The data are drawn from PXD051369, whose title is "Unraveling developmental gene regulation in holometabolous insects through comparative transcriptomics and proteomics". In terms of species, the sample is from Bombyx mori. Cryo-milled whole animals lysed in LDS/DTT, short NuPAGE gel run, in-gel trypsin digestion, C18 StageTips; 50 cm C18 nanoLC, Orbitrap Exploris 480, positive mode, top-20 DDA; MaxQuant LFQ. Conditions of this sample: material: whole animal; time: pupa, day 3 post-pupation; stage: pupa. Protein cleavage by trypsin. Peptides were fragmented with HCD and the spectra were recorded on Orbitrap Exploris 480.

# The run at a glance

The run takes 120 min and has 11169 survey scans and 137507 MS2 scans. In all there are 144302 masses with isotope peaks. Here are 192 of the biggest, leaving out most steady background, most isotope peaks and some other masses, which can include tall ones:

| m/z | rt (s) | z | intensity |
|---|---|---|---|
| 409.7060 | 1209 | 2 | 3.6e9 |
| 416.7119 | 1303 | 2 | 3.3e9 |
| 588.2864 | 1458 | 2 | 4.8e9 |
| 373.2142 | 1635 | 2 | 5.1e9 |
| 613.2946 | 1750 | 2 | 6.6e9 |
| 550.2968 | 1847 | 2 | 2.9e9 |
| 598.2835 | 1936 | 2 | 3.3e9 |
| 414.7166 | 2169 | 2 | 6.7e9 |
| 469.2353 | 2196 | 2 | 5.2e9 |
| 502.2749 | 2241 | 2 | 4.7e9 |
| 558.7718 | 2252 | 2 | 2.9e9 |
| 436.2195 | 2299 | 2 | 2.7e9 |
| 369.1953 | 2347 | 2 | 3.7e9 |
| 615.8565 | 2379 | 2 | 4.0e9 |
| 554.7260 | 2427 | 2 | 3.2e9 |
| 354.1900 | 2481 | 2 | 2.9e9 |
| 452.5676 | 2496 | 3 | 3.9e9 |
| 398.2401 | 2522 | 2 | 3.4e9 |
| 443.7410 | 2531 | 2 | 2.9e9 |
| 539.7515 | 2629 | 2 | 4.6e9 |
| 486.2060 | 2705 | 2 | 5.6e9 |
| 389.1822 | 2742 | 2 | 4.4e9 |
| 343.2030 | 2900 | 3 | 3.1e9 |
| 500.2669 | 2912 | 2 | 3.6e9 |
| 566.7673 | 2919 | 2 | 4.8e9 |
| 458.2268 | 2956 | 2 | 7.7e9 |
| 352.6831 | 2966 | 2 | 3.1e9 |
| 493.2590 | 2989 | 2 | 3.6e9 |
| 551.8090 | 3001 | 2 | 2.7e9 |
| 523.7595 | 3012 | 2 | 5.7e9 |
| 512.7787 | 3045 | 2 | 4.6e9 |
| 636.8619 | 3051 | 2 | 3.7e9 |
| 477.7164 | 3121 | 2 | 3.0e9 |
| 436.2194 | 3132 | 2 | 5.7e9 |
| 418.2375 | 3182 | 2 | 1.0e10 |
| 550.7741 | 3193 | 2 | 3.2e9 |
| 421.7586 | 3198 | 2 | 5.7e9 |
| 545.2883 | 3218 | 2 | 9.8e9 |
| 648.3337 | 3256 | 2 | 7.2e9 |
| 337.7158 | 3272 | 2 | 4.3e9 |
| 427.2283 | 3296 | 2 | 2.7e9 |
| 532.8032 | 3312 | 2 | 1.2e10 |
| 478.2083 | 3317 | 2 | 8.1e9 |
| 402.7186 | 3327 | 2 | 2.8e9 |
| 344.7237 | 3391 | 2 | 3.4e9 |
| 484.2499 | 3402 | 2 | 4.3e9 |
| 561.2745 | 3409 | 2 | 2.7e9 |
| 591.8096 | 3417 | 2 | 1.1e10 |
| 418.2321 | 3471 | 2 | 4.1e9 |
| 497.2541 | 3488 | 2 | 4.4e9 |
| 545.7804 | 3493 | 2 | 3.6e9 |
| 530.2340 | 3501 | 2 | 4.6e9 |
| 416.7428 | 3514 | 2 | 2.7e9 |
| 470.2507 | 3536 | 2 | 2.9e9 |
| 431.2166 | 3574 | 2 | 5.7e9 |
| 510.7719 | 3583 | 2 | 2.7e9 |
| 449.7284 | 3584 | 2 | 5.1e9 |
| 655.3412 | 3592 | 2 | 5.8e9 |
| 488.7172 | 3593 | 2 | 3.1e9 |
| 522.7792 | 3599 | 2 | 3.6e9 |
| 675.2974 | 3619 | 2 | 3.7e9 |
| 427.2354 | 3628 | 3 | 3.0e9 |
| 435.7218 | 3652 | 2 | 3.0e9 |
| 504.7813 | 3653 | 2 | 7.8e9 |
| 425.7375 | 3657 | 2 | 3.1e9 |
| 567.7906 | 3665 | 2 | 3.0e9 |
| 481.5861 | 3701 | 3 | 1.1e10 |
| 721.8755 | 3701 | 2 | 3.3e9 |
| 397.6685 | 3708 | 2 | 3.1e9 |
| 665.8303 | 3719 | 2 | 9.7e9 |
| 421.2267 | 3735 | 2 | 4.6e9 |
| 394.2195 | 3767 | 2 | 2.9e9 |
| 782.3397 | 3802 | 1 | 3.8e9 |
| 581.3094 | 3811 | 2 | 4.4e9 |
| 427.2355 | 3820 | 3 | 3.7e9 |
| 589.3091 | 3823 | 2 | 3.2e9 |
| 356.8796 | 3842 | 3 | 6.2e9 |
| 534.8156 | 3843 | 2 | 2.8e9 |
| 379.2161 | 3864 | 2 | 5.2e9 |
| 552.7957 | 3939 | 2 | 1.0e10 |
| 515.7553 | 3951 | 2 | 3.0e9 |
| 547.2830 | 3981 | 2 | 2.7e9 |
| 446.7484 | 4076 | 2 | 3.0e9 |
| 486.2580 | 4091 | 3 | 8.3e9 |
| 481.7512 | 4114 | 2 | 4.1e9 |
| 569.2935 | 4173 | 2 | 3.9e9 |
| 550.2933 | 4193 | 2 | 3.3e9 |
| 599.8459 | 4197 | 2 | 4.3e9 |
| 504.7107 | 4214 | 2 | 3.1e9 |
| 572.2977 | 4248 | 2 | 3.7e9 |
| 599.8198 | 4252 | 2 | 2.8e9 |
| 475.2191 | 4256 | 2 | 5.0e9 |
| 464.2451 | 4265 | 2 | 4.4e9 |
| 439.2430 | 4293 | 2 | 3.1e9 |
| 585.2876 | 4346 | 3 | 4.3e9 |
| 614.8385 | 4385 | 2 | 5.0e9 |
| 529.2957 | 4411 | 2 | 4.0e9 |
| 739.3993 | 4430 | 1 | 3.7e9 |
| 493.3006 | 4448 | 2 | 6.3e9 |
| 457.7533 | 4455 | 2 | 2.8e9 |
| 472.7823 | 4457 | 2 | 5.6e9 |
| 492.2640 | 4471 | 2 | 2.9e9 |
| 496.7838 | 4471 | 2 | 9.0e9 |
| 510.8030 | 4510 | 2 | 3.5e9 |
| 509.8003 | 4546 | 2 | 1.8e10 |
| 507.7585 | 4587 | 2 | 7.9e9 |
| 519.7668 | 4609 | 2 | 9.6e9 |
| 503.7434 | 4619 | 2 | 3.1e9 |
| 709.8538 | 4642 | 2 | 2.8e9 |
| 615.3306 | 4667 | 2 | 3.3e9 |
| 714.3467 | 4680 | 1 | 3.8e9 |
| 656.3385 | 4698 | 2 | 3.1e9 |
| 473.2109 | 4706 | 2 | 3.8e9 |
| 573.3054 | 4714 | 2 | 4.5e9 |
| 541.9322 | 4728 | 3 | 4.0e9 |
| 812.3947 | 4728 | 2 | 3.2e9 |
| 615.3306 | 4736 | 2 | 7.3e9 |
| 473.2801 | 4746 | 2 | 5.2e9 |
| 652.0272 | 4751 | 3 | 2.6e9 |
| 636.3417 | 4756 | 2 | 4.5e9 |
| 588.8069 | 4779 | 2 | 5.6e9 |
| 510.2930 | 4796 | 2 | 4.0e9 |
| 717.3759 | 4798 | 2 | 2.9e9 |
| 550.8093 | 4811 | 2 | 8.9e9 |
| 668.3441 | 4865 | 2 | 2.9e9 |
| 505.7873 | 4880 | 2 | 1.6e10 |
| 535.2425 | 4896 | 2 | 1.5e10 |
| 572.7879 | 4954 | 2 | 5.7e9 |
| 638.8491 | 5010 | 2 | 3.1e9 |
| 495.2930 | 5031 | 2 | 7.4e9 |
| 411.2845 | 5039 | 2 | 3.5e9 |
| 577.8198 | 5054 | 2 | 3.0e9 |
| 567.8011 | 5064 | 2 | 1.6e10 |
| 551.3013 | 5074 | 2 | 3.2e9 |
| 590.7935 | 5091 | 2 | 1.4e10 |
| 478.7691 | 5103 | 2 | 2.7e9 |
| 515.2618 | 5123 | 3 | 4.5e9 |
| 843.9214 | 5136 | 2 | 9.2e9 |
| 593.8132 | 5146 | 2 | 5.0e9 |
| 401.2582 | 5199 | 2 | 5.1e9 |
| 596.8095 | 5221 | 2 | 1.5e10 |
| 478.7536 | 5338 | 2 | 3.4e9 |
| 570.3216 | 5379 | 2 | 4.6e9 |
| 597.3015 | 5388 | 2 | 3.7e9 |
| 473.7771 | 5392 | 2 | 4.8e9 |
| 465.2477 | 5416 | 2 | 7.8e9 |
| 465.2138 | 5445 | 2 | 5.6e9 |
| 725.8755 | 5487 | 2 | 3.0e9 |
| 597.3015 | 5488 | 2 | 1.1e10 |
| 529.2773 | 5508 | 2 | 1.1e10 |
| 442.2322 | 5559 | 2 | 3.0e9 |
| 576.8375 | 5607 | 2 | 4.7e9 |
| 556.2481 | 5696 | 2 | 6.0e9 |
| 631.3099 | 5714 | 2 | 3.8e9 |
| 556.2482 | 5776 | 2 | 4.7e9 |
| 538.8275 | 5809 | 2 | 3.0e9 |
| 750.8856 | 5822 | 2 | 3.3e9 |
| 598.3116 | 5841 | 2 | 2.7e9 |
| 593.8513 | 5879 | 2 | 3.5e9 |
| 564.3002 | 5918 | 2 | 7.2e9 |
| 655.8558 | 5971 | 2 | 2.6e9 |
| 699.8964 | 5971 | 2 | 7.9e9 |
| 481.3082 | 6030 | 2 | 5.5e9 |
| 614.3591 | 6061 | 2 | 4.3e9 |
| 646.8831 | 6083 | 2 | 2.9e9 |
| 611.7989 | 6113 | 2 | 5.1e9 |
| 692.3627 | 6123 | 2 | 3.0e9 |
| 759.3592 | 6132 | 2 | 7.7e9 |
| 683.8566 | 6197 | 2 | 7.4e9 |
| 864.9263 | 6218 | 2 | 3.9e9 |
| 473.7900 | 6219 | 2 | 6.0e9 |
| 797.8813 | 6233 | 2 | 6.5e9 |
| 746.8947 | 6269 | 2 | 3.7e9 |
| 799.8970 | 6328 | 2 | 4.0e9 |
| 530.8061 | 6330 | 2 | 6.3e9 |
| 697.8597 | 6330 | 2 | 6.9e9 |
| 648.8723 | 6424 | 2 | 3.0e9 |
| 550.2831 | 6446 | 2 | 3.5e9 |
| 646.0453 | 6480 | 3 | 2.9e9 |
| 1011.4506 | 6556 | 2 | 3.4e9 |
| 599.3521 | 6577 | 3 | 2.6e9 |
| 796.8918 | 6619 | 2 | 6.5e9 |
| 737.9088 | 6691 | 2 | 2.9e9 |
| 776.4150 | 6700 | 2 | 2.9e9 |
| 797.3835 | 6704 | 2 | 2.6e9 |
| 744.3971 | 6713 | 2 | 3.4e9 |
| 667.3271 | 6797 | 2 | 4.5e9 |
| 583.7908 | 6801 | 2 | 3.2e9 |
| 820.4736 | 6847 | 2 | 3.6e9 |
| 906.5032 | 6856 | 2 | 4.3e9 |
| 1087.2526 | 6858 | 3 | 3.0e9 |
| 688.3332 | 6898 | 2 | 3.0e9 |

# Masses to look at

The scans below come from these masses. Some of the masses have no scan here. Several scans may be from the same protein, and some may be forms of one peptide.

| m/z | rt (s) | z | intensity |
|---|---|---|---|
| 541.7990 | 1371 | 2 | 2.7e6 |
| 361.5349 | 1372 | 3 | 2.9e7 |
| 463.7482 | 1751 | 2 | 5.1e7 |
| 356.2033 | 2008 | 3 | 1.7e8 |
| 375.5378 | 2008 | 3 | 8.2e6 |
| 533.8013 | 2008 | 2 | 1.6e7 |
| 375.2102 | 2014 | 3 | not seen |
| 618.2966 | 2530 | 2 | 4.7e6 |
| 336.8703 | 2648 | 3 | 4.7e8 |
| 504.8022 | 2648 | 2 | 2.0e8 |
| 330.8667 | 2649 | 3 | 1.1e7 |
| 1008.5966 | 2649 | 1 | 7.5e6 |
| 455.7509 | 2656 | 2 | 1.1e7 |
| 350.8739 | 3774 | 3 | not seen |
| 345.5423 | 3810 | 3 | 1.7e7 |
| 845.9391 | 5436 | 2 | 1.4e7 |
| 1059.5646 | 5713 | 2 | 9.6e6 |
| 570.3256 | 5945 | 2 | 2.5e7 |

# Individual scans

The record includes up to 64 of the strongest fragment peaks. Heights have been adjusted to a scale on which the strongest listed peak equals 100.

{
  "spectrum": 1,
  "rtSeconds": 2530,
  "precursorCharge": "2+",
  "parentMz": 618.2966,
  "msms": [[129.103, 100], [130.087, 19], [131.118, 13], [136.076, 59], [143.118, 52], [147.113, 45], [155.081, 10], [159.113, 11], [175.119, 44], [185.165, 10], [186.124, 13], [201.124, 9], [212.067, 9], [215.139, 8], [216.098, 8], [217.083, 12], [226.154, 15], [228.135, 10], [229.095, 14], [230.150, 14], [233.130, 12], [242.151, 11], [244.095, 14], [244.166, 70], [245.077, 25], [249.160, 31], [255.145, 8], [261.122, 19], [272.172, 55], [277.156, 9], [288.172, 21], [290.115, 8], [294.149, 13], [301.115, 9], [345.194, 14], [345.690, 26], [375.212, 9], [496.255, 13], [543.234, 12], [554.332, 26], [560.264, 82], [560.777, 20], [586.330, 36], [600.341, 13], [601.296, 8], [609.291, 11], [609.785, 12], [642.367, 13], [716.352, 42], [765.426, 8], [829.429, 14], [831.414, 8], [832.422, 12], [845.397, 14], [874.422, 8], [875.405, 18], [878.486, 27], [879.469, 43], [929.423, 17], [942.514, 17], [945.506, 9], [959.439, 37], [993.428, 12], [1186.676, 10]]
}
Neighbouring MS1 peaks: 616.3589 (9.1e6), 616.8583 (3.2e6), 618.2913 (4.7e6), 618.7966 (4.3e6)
Putative peptide: LYNEGVPC(cam)QR, 0.99
From: Testin (101739510, A0A8R2APU5)
Matched peaks: 560.264 y4+; 136.076 Imm-Y; 175.119 y1+; 716.352 y6+; 959.439 y8+; 249.160 a2+; 845.397 y7+; 609.785 parent-NH3++; 543.234 y4-NH3+; 609.291 parent-H2O++; 301.115 internal NEG; 277.156 b2+

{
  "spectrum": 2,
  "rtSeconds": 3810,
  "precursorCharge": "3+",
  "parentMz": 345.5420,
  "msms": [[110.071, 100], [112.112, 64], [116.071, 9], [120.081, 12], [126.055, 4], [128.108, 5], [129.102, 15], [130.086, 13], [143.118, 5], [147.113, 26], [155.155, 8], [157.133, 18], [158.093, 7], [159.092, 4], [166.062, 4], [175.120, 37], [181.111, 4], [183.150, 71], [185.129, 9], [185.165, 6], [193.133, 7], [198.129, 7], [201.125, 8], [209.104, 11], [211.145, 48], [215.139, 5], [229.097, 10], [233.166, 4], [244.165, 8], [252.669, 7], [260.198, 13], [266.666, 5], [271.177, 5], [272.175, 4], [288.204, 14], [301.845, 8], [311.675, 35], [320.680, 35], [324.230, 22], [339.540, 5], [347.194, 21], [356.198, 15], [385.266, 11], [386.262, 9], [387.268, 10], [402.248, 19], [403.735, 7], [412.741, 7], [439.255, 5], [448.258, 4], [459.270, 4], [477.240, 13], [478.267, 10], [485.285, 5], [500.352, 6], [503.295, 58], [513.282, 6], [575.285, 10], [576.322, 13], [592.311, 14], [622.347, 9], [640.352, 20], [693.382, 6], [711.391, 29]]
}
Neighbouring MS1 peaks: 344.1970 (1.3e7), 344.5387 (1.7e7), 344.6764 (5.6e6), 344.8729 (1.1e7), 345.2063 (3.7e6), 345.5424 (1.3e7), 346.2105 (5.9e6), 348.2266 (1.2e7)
Putative peptide: (+26)-IALAHTNLR, 0.90
From: Bifunctional purine biosynthesis protein ATIC (A0A8R2HNV9)
Matched peaks: 110.071 Imm-H; 183.150 a2+; 112.112 a1+; 503.295 y4+; 211.145 b2+; 175.120 y1+; 311.675 y5-H2O++; 320.680 y5++; 711.391 y6+; 324.230 b3+; 347.194 y6-H2O++; 640.352 y5+; 402.248 y3+; 157.133 internal AL-CO; 356.198 y6++; 288.204 y2+; 209.104 internal AH; 185.129 internal AL; 622.347 y5-H2O+; 158.093 y1-NH3+; 412.741 y7++; 403.735 y7-H2O++; 193.133 b2-H2O+; 693.382 y6-H2O+; 271.177 y2-NH3+; 339.540 parent-H2O+++; 439.255 y8-H2O++; 485.285 y4-H2O+; 266.666 b5++; 181.111 internal AH-CO; 448.258 y8++

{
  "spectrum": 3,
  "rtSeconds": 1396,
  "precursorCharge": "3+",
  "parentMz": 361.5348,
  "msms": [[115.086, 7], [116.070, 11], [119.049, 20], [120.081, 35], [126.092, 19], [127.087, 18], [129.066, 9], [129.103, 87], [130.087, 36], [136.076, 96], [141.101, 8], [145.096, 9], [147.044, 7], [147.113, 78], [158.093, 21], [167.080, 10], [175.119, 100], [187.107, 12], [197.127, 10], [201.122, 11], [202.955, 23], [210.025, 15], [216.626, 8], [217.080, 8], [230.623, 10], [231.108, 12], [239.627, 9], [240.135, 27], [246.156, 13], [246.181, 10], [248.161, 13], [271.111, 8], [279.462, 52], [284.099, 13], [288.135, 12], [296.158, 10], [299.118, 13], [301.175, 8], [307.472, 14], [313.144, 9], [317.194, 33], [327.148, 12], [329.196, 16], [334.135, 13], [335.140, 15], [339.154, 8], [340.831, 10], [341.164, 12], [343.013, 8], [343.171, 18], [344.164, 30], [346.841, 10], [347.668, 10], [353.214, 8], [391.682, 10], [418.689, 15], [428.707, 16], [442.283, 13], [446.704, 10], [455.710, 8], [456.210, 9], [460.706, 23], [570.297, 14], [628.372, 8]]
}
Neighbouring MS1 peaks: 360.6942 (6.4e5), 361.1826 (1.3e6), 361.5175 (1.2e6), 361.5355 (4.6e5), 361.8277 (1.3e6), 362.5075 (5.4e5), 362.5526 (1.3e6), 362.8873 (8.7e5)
Putative peptide: RHPSVLAM(ox)R, 0.85; else other, 0.15
From: Bifunctional purine biosynthesis protein ATIC (A0A8R2HNV9)
Matched peaks: 175.119 y1+; 158.093 y1-NH3+; 187.107 b3-H2O++; 230.623 b4-H2O++; 239.627 b4++

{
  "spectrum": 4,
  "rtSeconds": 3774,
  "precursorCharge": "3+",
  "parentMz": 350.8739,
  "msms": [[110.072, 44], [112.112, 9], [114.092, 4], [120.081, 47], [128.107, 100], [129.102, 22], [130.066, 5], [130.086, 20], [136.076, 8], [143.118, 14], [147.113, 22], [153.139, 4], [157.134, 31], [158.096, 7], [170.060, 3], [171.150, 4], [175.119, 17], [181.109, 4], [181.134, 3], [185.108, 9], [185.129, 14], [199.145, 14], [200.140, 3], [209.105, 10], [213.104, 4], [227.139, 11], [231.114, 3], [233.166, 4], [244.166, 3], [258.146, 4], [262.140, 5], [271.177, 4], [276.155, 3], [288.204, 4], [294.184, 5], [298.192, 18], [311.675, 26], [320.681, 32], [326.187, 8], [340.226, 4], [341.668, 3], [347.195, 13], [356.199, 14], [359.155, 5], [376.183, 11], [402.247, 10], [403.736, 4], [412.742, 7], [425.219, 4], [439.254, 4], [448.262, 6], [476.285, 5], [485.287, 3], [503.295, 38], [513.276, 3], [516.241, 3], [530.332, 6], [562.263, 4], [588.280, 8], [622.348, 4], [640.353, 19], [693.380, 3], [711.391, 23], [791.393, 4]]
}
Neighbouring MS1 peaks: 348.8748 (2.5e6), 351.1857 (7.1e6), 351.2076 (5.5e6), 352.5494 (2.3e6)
Relative to scan 2, the neutral mass is about 16.00 Da heavier. Shared peaks include that scan's y3+, y4+, y5+, y5++, y6+, y6++, y7++ and y8++. Shifted by that mass: scan 2's b2+ to 227.139, b3+ to 340.226.
Putative peptide: (ac)-IALAHTNLR, 0.85; else other, 0.15
From: Bifunctional purine biosynthesis protein ATIC (A0A8R2HNV9)
Matched peaks: 128.107 a1+; 110.072 Imm-H; 503.295 y4+; 320.681 y5++; 157.134 internal AL-CO; 311.675 y5-H2O++; 711.391 y6+; 640.353 y5+; 175.119 y1+; 185.129 internal AL; 199.145 a2+; 356.199 y6++; 347.195 y6-H2O++; 227.139 b2+; 402.247 y3+; 209.105 internal AH; 412.742 y7++; 448.262 y8++; 622.348 y5-H2O+; 181.109 internal AH-CO; 439.254 y8-H2O++; 403.736 y7-H2O++; 288.204 y2+; 340.226 b3+; 271.177 y2-NH3+; 693.380 y6-H2O+; 485.287 y4-H2O+

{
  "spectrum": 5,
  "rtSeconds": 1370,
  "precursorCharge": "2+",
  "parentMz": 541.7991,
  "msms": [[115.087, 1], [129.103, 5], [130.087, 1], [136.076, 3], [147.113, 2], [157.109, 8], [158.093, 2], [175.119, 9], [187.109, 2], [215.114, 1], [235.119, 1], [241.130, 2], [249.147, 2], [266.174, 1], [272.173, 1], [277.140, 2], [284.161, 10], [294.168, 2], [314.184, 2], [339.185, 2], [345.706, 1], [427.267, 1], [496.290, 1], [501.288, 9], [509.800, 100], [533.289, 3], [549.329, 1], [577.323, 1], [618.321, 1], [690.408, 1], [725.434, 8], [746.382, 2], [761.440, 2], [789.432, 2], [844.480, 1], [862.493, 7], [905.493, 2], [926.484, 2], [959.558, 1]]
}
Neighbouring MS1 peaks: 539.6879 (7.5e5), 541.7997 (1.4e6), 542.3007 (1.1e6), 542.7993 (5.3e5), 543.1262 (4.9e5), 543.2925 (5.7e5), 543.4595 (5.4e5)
Putative peptide: RHPSVLAM(ox)R, 0.90
From: Bifunctional purine biosynthesis protein ATIC (A0A8R2HNV9)
Matched peaks: 509.800 parent-CH4SO++; 175.119 y1+; 157.109 y1-H2O+; 725.434 y7-CH4SO+; 862.493 y8-CH4SO+; 533.289 parent-NH3++; 789.432 y7+; 294.168 b2+; 926.484 y8+; 277.140 b2-NH3+; 761.440 b7+; 158.093 y1-NH3+; 690.408 b6+; 266.174 a2+; 549.329 a5+; 345.706 b6++; 844.480 b8-CH4SO+; 577.323 b5+

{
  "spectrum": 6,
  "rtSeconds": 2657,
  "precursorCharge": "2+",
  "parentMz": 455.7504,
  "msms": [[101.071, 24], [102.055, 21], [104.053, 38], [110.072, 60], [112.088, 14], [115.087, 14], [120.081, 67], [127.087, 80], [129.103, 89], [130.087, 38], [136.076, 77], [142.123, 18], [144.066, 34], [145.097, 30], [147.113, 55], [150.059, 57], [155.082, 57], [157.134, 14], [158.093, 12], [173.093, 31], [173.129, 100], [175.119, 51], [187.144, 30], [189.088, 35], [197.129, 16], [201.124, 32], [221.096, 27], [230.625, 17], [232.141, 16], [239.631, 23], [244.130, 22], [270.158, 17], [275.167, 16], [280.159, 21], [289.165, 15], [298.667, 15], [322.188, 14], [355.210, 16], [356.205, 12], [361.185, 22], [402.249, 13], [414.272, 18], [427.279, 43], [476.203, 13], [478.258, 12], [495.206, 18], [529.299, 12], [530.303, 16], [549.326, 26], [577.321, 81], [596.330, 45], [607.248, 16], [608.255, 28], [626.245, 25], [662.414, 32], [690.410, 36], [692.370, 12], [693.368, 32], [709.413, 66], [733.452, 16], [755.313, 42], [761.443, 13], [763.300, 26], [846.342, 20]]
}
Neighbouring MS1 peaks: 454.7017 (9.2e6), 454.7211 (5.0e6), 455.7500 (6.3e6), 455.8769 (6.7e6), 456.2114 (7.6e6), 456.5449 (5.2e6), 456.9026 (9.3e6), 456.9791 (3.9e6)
Relative to scan 5, the neutral mass is about 172.10 Da lighter. The peaks in common include that scan's b5+, b6+ and b7+.
Putative peptide: RHPSVLAM, 0.90
From: Bifunctional purine biosynthesis protein ATIC (A0A8R2HNV9)
Matched peaks: 577.321 b5+; 110.072 Imm-H; 150.059 y1+; 104.053 Imm-M; 690.410 b6+; 662.414 a6+; 221.096 y2+; 549.326 a5+; 239.631 b4++; 280.159 b5-H2O++; 230.625 b4-H2O++; 733.452 a7+; 289.165 b5++; 112.088 Imm-R-NH3; 761.443 b7+; 478.258 b4+

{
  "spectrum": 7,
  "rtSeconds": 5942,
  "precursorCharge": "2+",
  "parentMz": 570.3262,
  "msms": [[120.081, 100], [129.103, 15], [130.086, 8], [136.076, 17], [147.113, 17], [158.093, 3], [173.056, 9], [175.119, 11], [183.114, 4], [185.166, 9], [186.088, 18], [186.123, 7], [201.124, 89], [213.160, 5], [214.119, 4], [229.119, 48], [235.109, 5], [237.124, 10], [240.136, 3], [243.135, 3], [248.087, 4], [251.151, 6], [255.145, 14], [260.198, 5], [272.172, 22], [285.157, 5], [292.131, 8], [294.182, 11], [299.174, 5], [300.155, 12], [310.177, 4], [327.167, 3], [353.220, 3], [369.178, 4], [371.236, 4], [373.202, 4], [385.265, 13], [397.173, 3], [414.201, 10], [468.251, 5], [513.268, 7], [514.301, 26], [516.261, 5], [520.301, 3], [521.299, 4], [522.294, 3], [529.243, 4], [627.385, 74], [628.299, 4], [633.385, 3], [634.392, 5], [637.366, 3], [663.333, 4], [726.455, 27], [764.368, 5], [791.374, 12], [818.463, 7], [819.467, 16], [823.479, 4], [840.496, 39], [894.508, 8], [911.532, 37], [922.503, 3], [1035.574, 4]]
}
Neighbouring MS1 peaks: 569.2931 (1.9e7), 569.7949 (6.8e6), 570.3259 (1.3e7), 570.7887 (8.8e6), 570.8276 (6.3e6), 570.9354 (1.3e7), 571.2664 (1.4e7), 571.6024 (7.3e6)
Putative peptide: DLANVLEIPR, 0.99
From: Testin (101739510, A0A8R2APU5)
Matched peaks: 201.124 a2+; 627.385 y5+; 229.119 b2+; 840.496 y7+; 911.532 y8+; 726.455 y6+; 514.301 y4+; 272.172 y2+; 186.088 internal AN; 255.145 y2-NH3+; 300.155 b3+; 175.119 y1+; 414.201 b4+; 185.166 internal VL-CO; 894.508 y8-NH3+; 513.268 b5+; 186.123 internal NV-CO; 213.160 internal VL; 299.174 internal LAN; 285.157 internal ANV; 214.119 internal NV; 158.093 y1-NH3+; 243.135 internal LE; 397.173 b4-NH3+

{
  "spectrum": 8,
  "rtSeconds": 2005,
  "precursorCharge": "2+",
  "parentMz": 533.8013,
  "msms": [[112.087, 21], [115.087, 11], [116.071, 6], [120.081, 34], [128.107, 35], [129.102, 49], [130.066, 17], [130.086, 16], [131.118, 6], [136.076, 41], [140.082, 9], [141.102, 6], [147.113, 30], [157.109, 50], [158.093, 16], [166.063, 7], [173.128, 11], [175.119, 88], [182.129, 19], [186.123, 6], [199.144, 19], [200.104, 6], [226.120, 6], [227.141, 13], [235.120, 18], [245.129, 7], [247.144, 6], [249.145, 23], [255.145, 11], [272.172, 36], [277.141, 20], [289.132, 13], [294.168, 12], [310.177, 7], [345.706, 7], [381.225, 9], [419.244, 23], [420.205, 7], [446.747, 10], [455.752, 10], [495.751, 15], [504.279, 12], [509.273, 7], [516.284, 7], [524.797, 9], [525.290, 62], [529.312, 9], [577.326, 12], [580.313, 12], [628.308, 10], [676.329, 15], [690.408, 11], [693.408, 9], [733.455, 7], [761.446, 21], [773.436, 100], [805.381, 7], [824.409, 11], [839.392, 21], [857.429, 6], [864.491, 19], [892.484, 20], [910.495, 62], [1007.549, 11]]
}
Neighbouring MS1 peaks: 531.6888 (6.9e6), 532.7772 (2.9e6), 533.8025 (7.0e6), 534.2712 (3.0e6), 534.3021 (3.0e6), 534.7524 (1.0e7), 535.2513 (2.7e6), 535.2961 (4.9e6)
Compared with scan 5, this peptide measures about 16.00 Da lighter. The peaks in common include scan 5's b2+, b5+, b6+, b6++, b7+ and y1+. Shifted by that mass: that scan's y7+ to 773.436, y8+ to 910.495.
Putative peptide: RHPSVLAMR, 0.99
From: Bifunctional purine biosynthesis protein ATIC (A0A8R2HNV9)
Matched peaks: 773.436 y7+; 175.119 y1+; 910.495 y8+; 525.290 parent-NH3++; 157.109 y1-H2O+; 112.087 Imm-R-NH3; 761.446 b7+; 892.484 b8+; 277.141 b2-NH3+; 864.491 a8+; 158.093 y1-NH3+; 289.132 y2-NH3+; 294.168 b2+; 577.326 b5+; 690.408 b6+; 455.752 y8++; 446.747 b8++; 524.797 parent-H2O++; 381.225 b7++; 345.706 b6++

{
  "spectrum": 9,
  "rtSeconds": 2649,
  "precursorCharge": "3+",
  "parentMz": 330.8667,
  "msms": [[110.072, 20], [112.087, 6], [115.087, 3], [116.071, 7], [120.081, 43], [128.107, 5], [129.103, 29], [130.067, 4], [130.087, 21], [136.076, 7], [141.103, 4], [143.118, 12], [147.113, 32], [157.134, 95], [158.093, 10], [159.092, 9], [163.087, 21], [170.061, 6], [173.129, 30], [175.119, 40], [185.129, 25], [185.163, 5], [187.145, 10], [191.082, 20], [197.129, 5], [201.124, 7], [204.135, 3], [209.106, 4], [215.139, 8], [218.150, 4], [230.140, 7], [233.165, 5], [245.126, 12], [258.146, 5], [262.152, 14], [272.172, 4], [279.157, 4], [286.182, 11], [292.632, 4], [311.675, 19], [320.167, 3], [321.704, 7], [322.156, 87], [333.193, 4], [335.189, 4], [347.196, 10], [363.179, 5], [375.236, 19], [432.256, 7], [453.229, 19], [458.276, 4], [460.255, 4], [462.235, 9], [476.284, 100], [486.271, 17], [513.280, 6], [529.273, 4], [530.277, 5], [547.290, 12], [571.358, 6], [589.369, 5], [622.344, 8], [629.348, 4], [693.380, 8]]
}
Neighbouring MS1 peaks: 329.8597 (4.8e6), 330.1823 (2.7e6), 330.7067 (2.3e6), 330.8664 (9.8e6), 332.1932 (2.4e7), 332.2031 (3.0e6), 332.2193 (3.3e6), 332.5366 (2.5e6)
Putative peptide: IALAHT(-h2o)NLR, 0.75; else other, 0.25
From: Bifunctional purine biosynthesis protein ATIC (A0A8R2HNV9), if the peptide is right
Matched peaks: 157.134 a2+; 175.119 y1+; 185.129 b2+; 110.072 Imm-H; 311.675 y5++; 347.196 y6++; 158.093 y1-NH3+; 693.380 y6+; 622.344 y5+; 112.087 Imm-R-NH3

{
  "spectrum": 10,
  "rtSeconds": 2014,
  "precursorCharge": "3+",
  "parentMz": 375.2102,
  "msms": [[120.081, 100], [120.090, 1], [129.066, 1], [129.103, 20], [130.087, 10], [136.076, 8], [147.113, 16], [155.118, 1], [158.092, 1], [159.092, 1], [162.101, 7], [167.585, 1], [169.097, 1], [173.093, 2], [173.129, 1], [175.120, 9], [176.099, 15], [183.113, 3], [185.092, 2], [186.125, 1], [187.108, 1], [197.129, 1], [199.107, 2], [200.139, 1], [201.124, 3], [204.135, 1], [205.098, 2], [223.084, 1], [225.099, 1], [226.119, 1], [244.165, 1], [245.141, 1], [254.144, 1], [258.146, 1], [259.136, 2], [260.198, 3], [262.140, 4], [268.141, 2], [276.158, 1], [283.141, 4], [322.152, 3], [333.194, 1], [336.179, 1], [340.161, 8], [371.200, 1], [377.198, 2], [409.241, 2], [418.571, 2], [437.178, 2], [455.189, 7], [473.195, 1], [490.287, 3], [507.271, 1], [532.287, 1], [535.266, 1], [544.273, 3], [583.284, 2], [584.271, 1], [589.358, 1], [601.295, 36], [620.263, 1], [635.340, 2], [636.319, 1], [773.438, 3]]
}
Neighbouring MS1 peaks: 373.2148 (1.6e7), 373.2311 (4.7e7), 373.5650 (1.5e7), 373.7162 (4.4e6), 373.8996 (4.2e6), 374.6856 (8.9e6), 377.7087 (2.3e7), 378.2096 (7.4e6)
Putative peptide: RH(cam)PSVLAMR, 0.35; else other, 0.65
From: Bifunctional purine biosynthesis protein ATIC (A0A8R2HNV9), if the peptide is right
Matched peaks: 176.099 b2++; 175.120 y1+; 773.438 y7+; 490.287 y4+; 268.141 b4++; 259.136 b4-H2O++; 377.198 y3+; 158.092 y1-NH3+; 167.585 b2-NH3++; 589.358 y5+

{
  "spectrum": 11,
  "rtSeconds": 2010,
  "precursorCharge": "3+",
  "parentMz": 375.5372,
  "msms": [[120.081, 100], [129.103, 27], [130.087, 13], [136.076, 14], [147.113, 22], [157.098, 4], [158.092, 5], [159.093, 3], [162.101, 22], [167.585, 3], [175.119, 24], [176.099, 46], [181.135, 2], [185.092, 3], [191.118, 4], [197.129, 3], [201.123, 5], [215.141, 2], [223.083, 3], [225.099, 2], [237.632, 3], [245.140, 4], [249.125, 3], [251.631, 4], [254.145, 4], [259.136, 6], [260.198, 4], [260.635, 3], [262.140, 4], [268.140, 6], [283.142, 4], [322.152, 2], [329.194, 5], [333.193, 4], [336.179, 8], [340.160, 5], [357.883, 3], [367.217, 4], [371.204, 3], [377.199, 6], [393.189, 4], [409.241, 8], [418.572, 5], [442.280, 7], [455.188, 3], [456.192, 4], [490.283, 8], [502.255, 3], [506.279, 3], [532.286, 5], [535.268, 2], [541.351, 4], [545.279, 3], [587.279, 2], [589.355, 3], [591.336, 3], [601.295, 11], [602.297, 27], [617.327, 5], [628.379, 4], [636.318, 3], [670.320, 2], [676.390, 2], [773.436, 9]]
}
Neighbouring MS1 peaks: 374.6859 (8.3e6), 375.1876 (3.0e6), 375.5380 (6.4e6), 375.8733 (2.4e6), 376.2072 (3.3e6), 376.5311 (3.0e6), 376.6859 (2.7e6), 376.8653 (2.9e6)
Putative peptide: (ac)-RHPSVLAM(ox)R, 0.75; else other, 0.25
From: Bifunctional purine biosynthesis protein ATIC (A0A8R2HNV9), if the peptide is right
Matched peaks: 602.297 b5-NH3+; 175.119 y1+; 336.179 b2+; 442.280 y4-CH4SO+; 158.092 y1-NH3+; 329.194 y3-CH4SO+; 628.379 y6-CH4SO+; 251.631 b4-H2O++; 393.189 y3+; 260.635 b4++; 506.279 y4+; 502.255 b4-H2O+; 322.152 y2+

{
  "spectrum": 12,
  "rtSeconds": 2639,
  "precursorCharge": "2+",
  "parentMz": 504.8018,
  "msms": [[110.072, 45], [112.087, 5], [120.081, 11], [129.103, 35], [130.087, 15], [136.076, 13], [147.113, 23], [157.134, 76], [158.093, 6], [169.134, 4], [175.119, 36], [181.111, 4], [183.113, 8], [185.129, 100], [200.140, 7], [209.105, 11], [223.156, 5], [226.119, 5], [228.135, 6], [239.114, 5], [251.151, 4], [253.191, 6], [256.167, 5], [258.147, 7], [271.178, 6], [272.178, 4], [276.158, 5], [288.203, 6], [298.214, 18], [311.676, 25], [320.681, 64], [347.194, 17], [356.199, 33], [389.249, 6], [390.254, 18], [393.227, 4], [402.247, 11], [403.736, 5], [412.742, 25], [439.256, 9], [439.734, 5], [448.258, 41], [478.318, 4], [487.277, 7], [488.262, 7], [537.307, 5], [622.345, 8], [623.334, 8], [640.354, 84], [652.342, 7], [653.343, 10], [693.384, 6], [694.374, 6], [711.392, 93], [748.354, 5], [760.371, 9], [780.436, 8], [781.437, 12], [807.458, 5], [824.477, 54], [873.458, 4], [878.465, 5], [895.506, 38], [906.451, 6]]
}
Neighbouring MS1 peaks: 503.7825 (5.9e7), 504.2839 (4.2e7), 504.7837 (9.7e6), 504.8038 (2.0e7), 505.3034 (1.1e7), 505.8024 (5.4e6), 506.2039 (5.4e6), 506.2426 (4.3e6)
Compared with scan 2, this peptide measures about 26.02 Da lighter. Recurring here: scan 2's y2+, y3+, y5+, y5++, y6+, y6++, y7++ and y8++. Shifted by that mass: that scan's b2+ to 185.129, b3+ to 298.214.
Putative peptide: IALAHTNLR, 0.99
From: Bifunctional purine biosynthesis protein ATIC (A0A8R2HNV9)
Matched peaks: 185.129 b2+; 711.392 y6+; 640.354 y5+; 157.134 a2+; 320.681 y5++; 824.477 y7+; 110.072 Imm-H; 448.258 y8++; 895.506 y8+; 175.119 y1+; 356.199 y6++; 412.742 y7++; 311.676 y5-H2O++; 298.214 b3+; 347.194 y6-H2O++; 209.105 internal AH; 402.247 y3+; 439.256 y8-H2O++; 622.345 y5-H2O+; 623.334 y5-NH3+; 200.140 internal NL-CO; 271.178 y2-NH3+; 158.093 y1-NH3+; 228.135 internal NL; 288.203 y2+; 693.384 y6-H2O+; 256.167 internal ALA; 403.736 y7-H2O++; 239.114 internal HT; 112.087 Imm-R-NH3; 393.227 internal ALAH; 181.111 internal AH-CO

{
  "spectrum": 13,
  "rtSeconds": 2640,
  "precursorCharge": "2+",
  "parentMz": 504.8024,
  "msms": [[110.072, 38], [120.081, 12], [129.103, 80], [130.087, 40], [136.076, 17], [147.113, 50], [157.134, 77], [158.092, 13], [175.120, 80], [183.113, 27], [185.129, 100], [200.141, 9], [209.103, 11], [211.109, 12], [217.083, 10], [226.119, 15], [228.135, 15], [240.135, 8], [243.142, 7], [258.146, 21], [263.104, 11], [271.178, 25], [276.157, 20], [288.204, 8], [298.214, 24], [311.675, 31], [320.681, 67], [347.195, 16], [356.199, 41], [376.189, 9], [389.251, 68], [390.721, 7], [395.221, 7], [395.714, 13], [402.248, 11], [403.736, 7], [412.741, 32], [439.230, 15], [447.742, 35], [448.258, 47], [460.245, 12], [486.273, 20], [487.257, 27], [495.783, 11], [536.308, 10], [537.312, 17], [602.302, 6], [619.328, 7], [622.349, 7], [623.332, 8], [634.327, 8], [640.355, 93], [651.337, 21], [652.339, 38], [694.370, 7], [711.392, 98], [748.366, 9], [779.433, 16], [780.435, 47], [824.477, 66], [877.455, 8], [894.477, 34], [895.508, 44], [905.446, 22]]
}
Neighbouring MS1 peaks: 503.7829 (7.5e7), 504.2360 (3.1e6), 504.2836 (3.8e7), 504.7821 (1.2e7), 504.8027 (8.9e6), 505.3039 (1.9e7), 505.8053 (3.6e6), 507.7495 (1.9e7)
The same precursor as scan 12 and at about the same time. The peaks in common include scan 12's y5+, y5++, y6+, y6++, y7+, y7++, y8+ and y8++.
Putative peptide: IALAHTNLR, 0.99
From: Bifunctional purine biosynthesis protein ATIC (A0A8R2HNV9)
Matched peaks: 185.129 b2+; 711.392 y6+; 640.355 y5+; 175.120 y1+; 157.134 a2+; 320.681 y5++; 824.477 y7+; 448.258 y8++; 895.508 y8+; 356.199 y6++; 110.072 Imm-H; 412.741 y7++; 311.675 y5-H2O++; 271.178 y2-NH3+; 298.214 b3+; 486.273 y4-NH3+; 347.195 y6-H2O++; 228.135 internal NL; 158.092 y1-NH3+; 209.103 internal AH; 402.248 y3+; 200.141 internal NL-CO; 623.332 y5-NH3+; 288.204 y2+; 622.349 y5-H2O+; 403.736 y7-H2O++; 694.370 y6-NH3+

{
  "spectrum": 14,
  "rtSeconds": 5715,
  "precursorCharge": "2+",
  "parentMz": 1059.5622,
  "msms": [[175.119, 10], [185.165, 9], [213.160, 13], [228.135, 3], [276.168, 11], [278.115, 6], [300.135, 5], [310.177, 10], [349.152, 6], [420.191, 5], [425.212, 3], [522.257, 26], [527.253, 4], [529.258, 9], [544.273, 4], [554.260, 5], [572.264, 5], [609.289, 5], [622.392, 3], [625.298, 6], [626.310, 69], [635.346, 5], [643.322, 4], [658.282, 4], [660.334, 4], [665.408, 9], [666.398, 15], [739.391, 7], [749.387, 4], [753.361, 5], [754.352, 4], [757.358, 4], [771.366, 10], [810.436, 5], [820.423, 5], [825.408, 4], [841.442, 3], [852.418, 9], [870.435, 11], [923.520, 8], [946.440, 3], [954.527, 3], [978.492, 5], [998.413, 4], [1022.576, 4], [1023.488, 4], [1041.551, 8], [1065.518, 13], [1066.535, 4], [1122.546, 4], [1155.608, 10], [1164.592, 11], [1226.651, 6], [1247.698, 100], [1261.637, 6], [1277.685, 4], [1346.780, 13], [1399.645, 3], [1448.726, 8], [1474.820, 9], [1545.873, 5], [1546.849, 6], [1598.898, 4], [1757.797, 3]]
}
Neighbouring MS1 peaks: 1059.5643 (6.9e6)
Putative peptide: LVLDTQGNIVSSAANLPDYK, 0.99
From: Testin (101739510, A0A8R2APU5)
Matched peaks: 522.257 y4+; 213.160 b2+; 1065.518 y10+; 1164.592 y11+; 310.177 y2+; 185.165 a2+; 1448.726 y14+; 635.346 y5+; 978.492 y9+; 820.423 y7+; 749.387 y6+; 1277.685 y12+; 954.527 b9+; 841.442 b8+
Probably co-isolated: LGGAGSEAQVPGAVLALPPPC(cam)R (2+), giving 175.119 y1+; 228.135 b3+; 529.258 y4+; 626.310 y5+; 739.391 y6+; 771.366 b9+; 810.436 y7+; 870.435 b10+; 923.520 y8+; 1247.698 y12+; 1474.820 y14+

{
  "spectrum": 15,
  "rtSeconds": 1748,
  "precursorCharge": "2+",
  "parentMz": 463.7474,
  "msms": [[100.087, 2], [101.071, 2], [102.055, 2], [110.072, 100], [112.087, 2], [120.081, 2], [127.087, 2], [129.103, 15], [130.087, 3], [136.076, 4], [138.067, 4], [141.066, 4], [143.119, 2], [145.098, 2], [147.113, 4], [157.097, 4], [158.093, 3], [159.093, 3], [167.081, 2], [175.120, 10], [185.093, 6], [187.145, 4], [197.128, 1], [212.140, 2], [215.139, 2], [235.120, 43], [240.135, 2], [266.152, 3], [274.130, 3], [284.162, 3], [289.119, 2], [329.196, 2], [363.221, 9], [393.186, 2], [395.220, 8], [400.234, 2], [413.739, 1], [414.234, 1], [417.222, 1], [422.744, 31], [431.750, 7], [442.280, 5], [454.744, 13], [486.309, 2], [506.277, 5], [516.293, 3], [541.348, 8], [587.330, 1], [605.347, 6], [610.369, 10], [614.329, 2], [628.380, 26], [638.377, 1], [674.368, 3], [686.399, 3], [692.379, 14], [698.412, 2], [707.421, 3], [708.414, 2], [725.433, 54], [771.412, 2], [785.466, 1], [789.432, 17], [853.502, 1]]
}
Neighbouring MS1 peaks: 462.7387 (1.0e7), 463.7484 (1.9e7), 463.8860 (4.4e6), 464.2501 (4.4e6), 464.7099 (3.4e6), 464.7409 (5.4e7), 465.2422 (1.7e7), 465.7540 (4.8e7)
Against scan 5, the neutral mass is about 156.10 Da lighter. Shared peaks include scan 5's y1+ and y7+. Moved by the same mass: scan 5's b7+ to 605.347 (b6+ here).
Putative peptide: HPSVLAM(ox)R, 0.99
From: Bifunctional purine biosynthesis protein ATIC (A0A8R2HNV9)
Matched peaks: 110.072 Imm-H; 725.433 y7-CH4SO+; 235.120 b2+; 628.380 y6-CH4SO+; 789.432 y7+; 692.379 y6+; 454.744 parent-H2O++; 175.120 y1+; 363.221 y7-CH4SO++; 541.348 y5-CH4SO+; 395.220 y7++; 431.750 parent-CH4SO++; 605.347 b6+; 185.093 internal PS; 506.277 y4+; 442.280 y4-CH4SO+; 157.097 internal PS-CO; 284.162 internal PSV; 266.152 internal PSV-H2O; 158.093 y1-NH3+; 674.368 y6-H2O+; 516.293 b5-H2O+; 167.081 internal PS-H2O; 112.087 Imm-R-NH3; 329.196 y3-CH4SO+; 587.330 b6-H2O+

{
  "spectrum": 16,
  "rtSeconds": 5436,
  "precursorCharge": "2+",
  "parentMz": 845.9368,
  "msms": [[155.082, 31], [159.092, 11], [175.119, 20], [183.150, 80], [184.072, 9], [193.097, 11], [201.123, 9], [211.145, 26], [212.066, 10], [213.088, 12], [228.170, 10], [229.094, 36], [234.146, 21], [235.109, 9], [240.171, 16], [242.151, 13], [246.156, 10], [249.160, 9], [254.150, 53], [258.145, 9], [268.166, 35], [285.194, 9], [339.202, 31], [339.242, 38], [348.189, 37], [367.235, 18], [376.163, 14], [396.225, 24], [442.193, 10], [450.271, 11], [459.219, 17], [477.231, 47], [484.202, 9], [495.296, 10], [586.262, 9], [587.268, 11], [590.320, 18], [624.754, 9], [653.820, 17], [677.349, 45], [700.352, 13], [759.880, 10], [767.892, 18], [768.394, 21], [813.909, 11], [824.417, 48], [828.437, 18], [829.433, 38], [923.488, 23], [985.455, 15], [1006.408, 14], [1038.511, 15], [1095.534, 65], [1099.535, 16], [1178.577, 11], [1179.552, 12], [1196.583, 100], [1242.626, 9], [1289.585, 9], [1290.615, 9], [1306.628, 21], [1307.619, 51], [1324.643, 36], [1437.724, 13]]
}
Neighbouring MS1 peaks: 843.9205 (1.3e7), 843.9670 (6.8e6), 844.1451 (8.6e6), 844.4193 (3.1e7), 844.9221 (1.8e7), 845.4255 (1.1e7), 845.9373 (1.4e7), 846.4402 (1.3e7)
Putative peptide: VGPLQTGDVFSIENSK, 0.99
From: Testin (101739510, A0A8R2APU5)
Matched peaks: 1196.583 y11+; 183.150 internal PL-CO; 1095.534 y10+; 254.150 b3+; 1307.619 y12-NH3+; 824.417 y7+; 477.231 y4+; 677.349 y6+; 339.242 a4+; 348.189 y3+; 1324.643 y12+; 268.166 internal GPL; 155.082 internal GP; 339.202 internal PLQ; 211.145 internal PL; 396.225 internal GPLQ; 923.488 y8+; 1306.628 y12-H2O+; 234.146 y2+; 768.394 b8+; 767.892 y14++; 590.320 y5+; 367.235 b4+; 459.219 y4-H2O+; 653.820 y12-H2O++; 1038.511 y9+; 242.151 internal LQ; 1437.724 y13+; 1179.552 y11-NH3+; 1178.577 y11-H2O+; 495.296 b5+; 201.123 internal SI; 235.109 internal FS

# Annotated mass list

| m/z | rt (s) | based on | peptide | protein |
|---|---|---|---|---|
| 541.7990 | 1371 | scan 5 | RHPSVLAM(ox)R | Bifunctional purine biosynthesis protein ATIC (A0A8R2HNV9) |
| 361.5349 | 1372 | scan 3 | RHPSVLAM(ox)R | Bifunctional purine biosynthesis protein ATIC (A0A8R2HNV9) |
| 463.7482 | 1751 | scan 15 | HPSVLAM(ox)R | Bifunctional purine biosynthesis protein ATIC (A0A8R2HNV9) |
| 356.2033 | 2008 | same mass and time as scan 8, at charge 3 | RHPSVLAMR | Bifunctional purine biosynthesis protein ATIC (A0A8R2HNV9) |
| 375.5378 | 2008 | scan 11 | (ac)-RHPSVLAM(ox)R (uncertain) | Bifunctional purine biosynthesis protein ATIC (A0A8R2HNV9), if the peptide is right |
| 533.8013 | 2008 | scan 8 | RHPSVLAMR | Bifunctional purine biosynthesis protein ATIC (A0A8R2HNV9) |
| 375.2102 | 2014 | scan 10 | RH(cam)PSVLAMR (only a guess) | Bifunctional purine biosynthesis protein ATIC (A0A8R2HNV9), if the peptide is right |
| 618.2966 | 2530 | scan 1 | LYNEGVPC(cam)QR | Testin (A0A8R2APU5) |
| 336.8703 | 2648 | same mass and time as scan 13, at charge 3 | IALAHTNLR | Bifunctional purine biosynthesis protein ATIC (A0A8R2HNV9) |
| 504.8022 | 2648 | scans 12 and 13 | IALAHTNLR | Bifunctional purine biosynthesis protein ATIC (A0A8R2HNV9) |
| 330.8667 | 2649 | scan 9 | IALAHT(-h2o)NLR (uncertain) | Bifunctional purine biosynthesis protein ATIC (A0A8R2HNV9), if the peptide is right |
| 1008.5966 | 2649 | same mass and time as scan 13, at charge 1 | IALAHTNLR | Bifunctional purine biosynthesis protein ATIC (A0A8R2HNV9) |
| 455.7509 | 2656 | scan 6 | RHPSVLAM | Bifunctional purine biosynthesis protein ATIC (A0A8R2HNV9) |
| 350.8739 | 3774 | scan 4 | (ac)-IALAHTNLR | Bifunctional purine biosynthesis protein ATIC (A0A8R2HNV9) |
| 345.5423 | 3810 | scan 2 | (+26)-IALAHTNLR | Bifunctional purine biosynthesis protein ATIC (A0A8R2HNV9) |
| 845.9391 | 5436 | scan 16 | VGPLQTGDVFSIENSK | Testin (A0A8R2APU5) |
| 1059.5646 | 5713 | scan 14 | LVLDTQGNIVSSAANLPDYK | Testin (A0A8R2APU5) |
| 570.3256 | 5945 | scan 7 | DLANVLEIPR | Testin (A0A8R2APU5) |

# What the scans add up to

- Scans 1, 7, 14 and 16: 4 peptides of Testin (101739510, A0A8R2APU5). These scans cover residues 193-208, 242-261, 510-519 and 573-582 of its 706 residues.
- Scans 2, 3, 4, 5, 6, 8, 12, 13 and 15: 4 peptides of Bifunctional purine biosynthesis protein ATIC (A0A8R2HNV9). These scans cover residues 467-475 and 579-587 of its 591 residues. Scans 9, 10 and 11 may belong here too.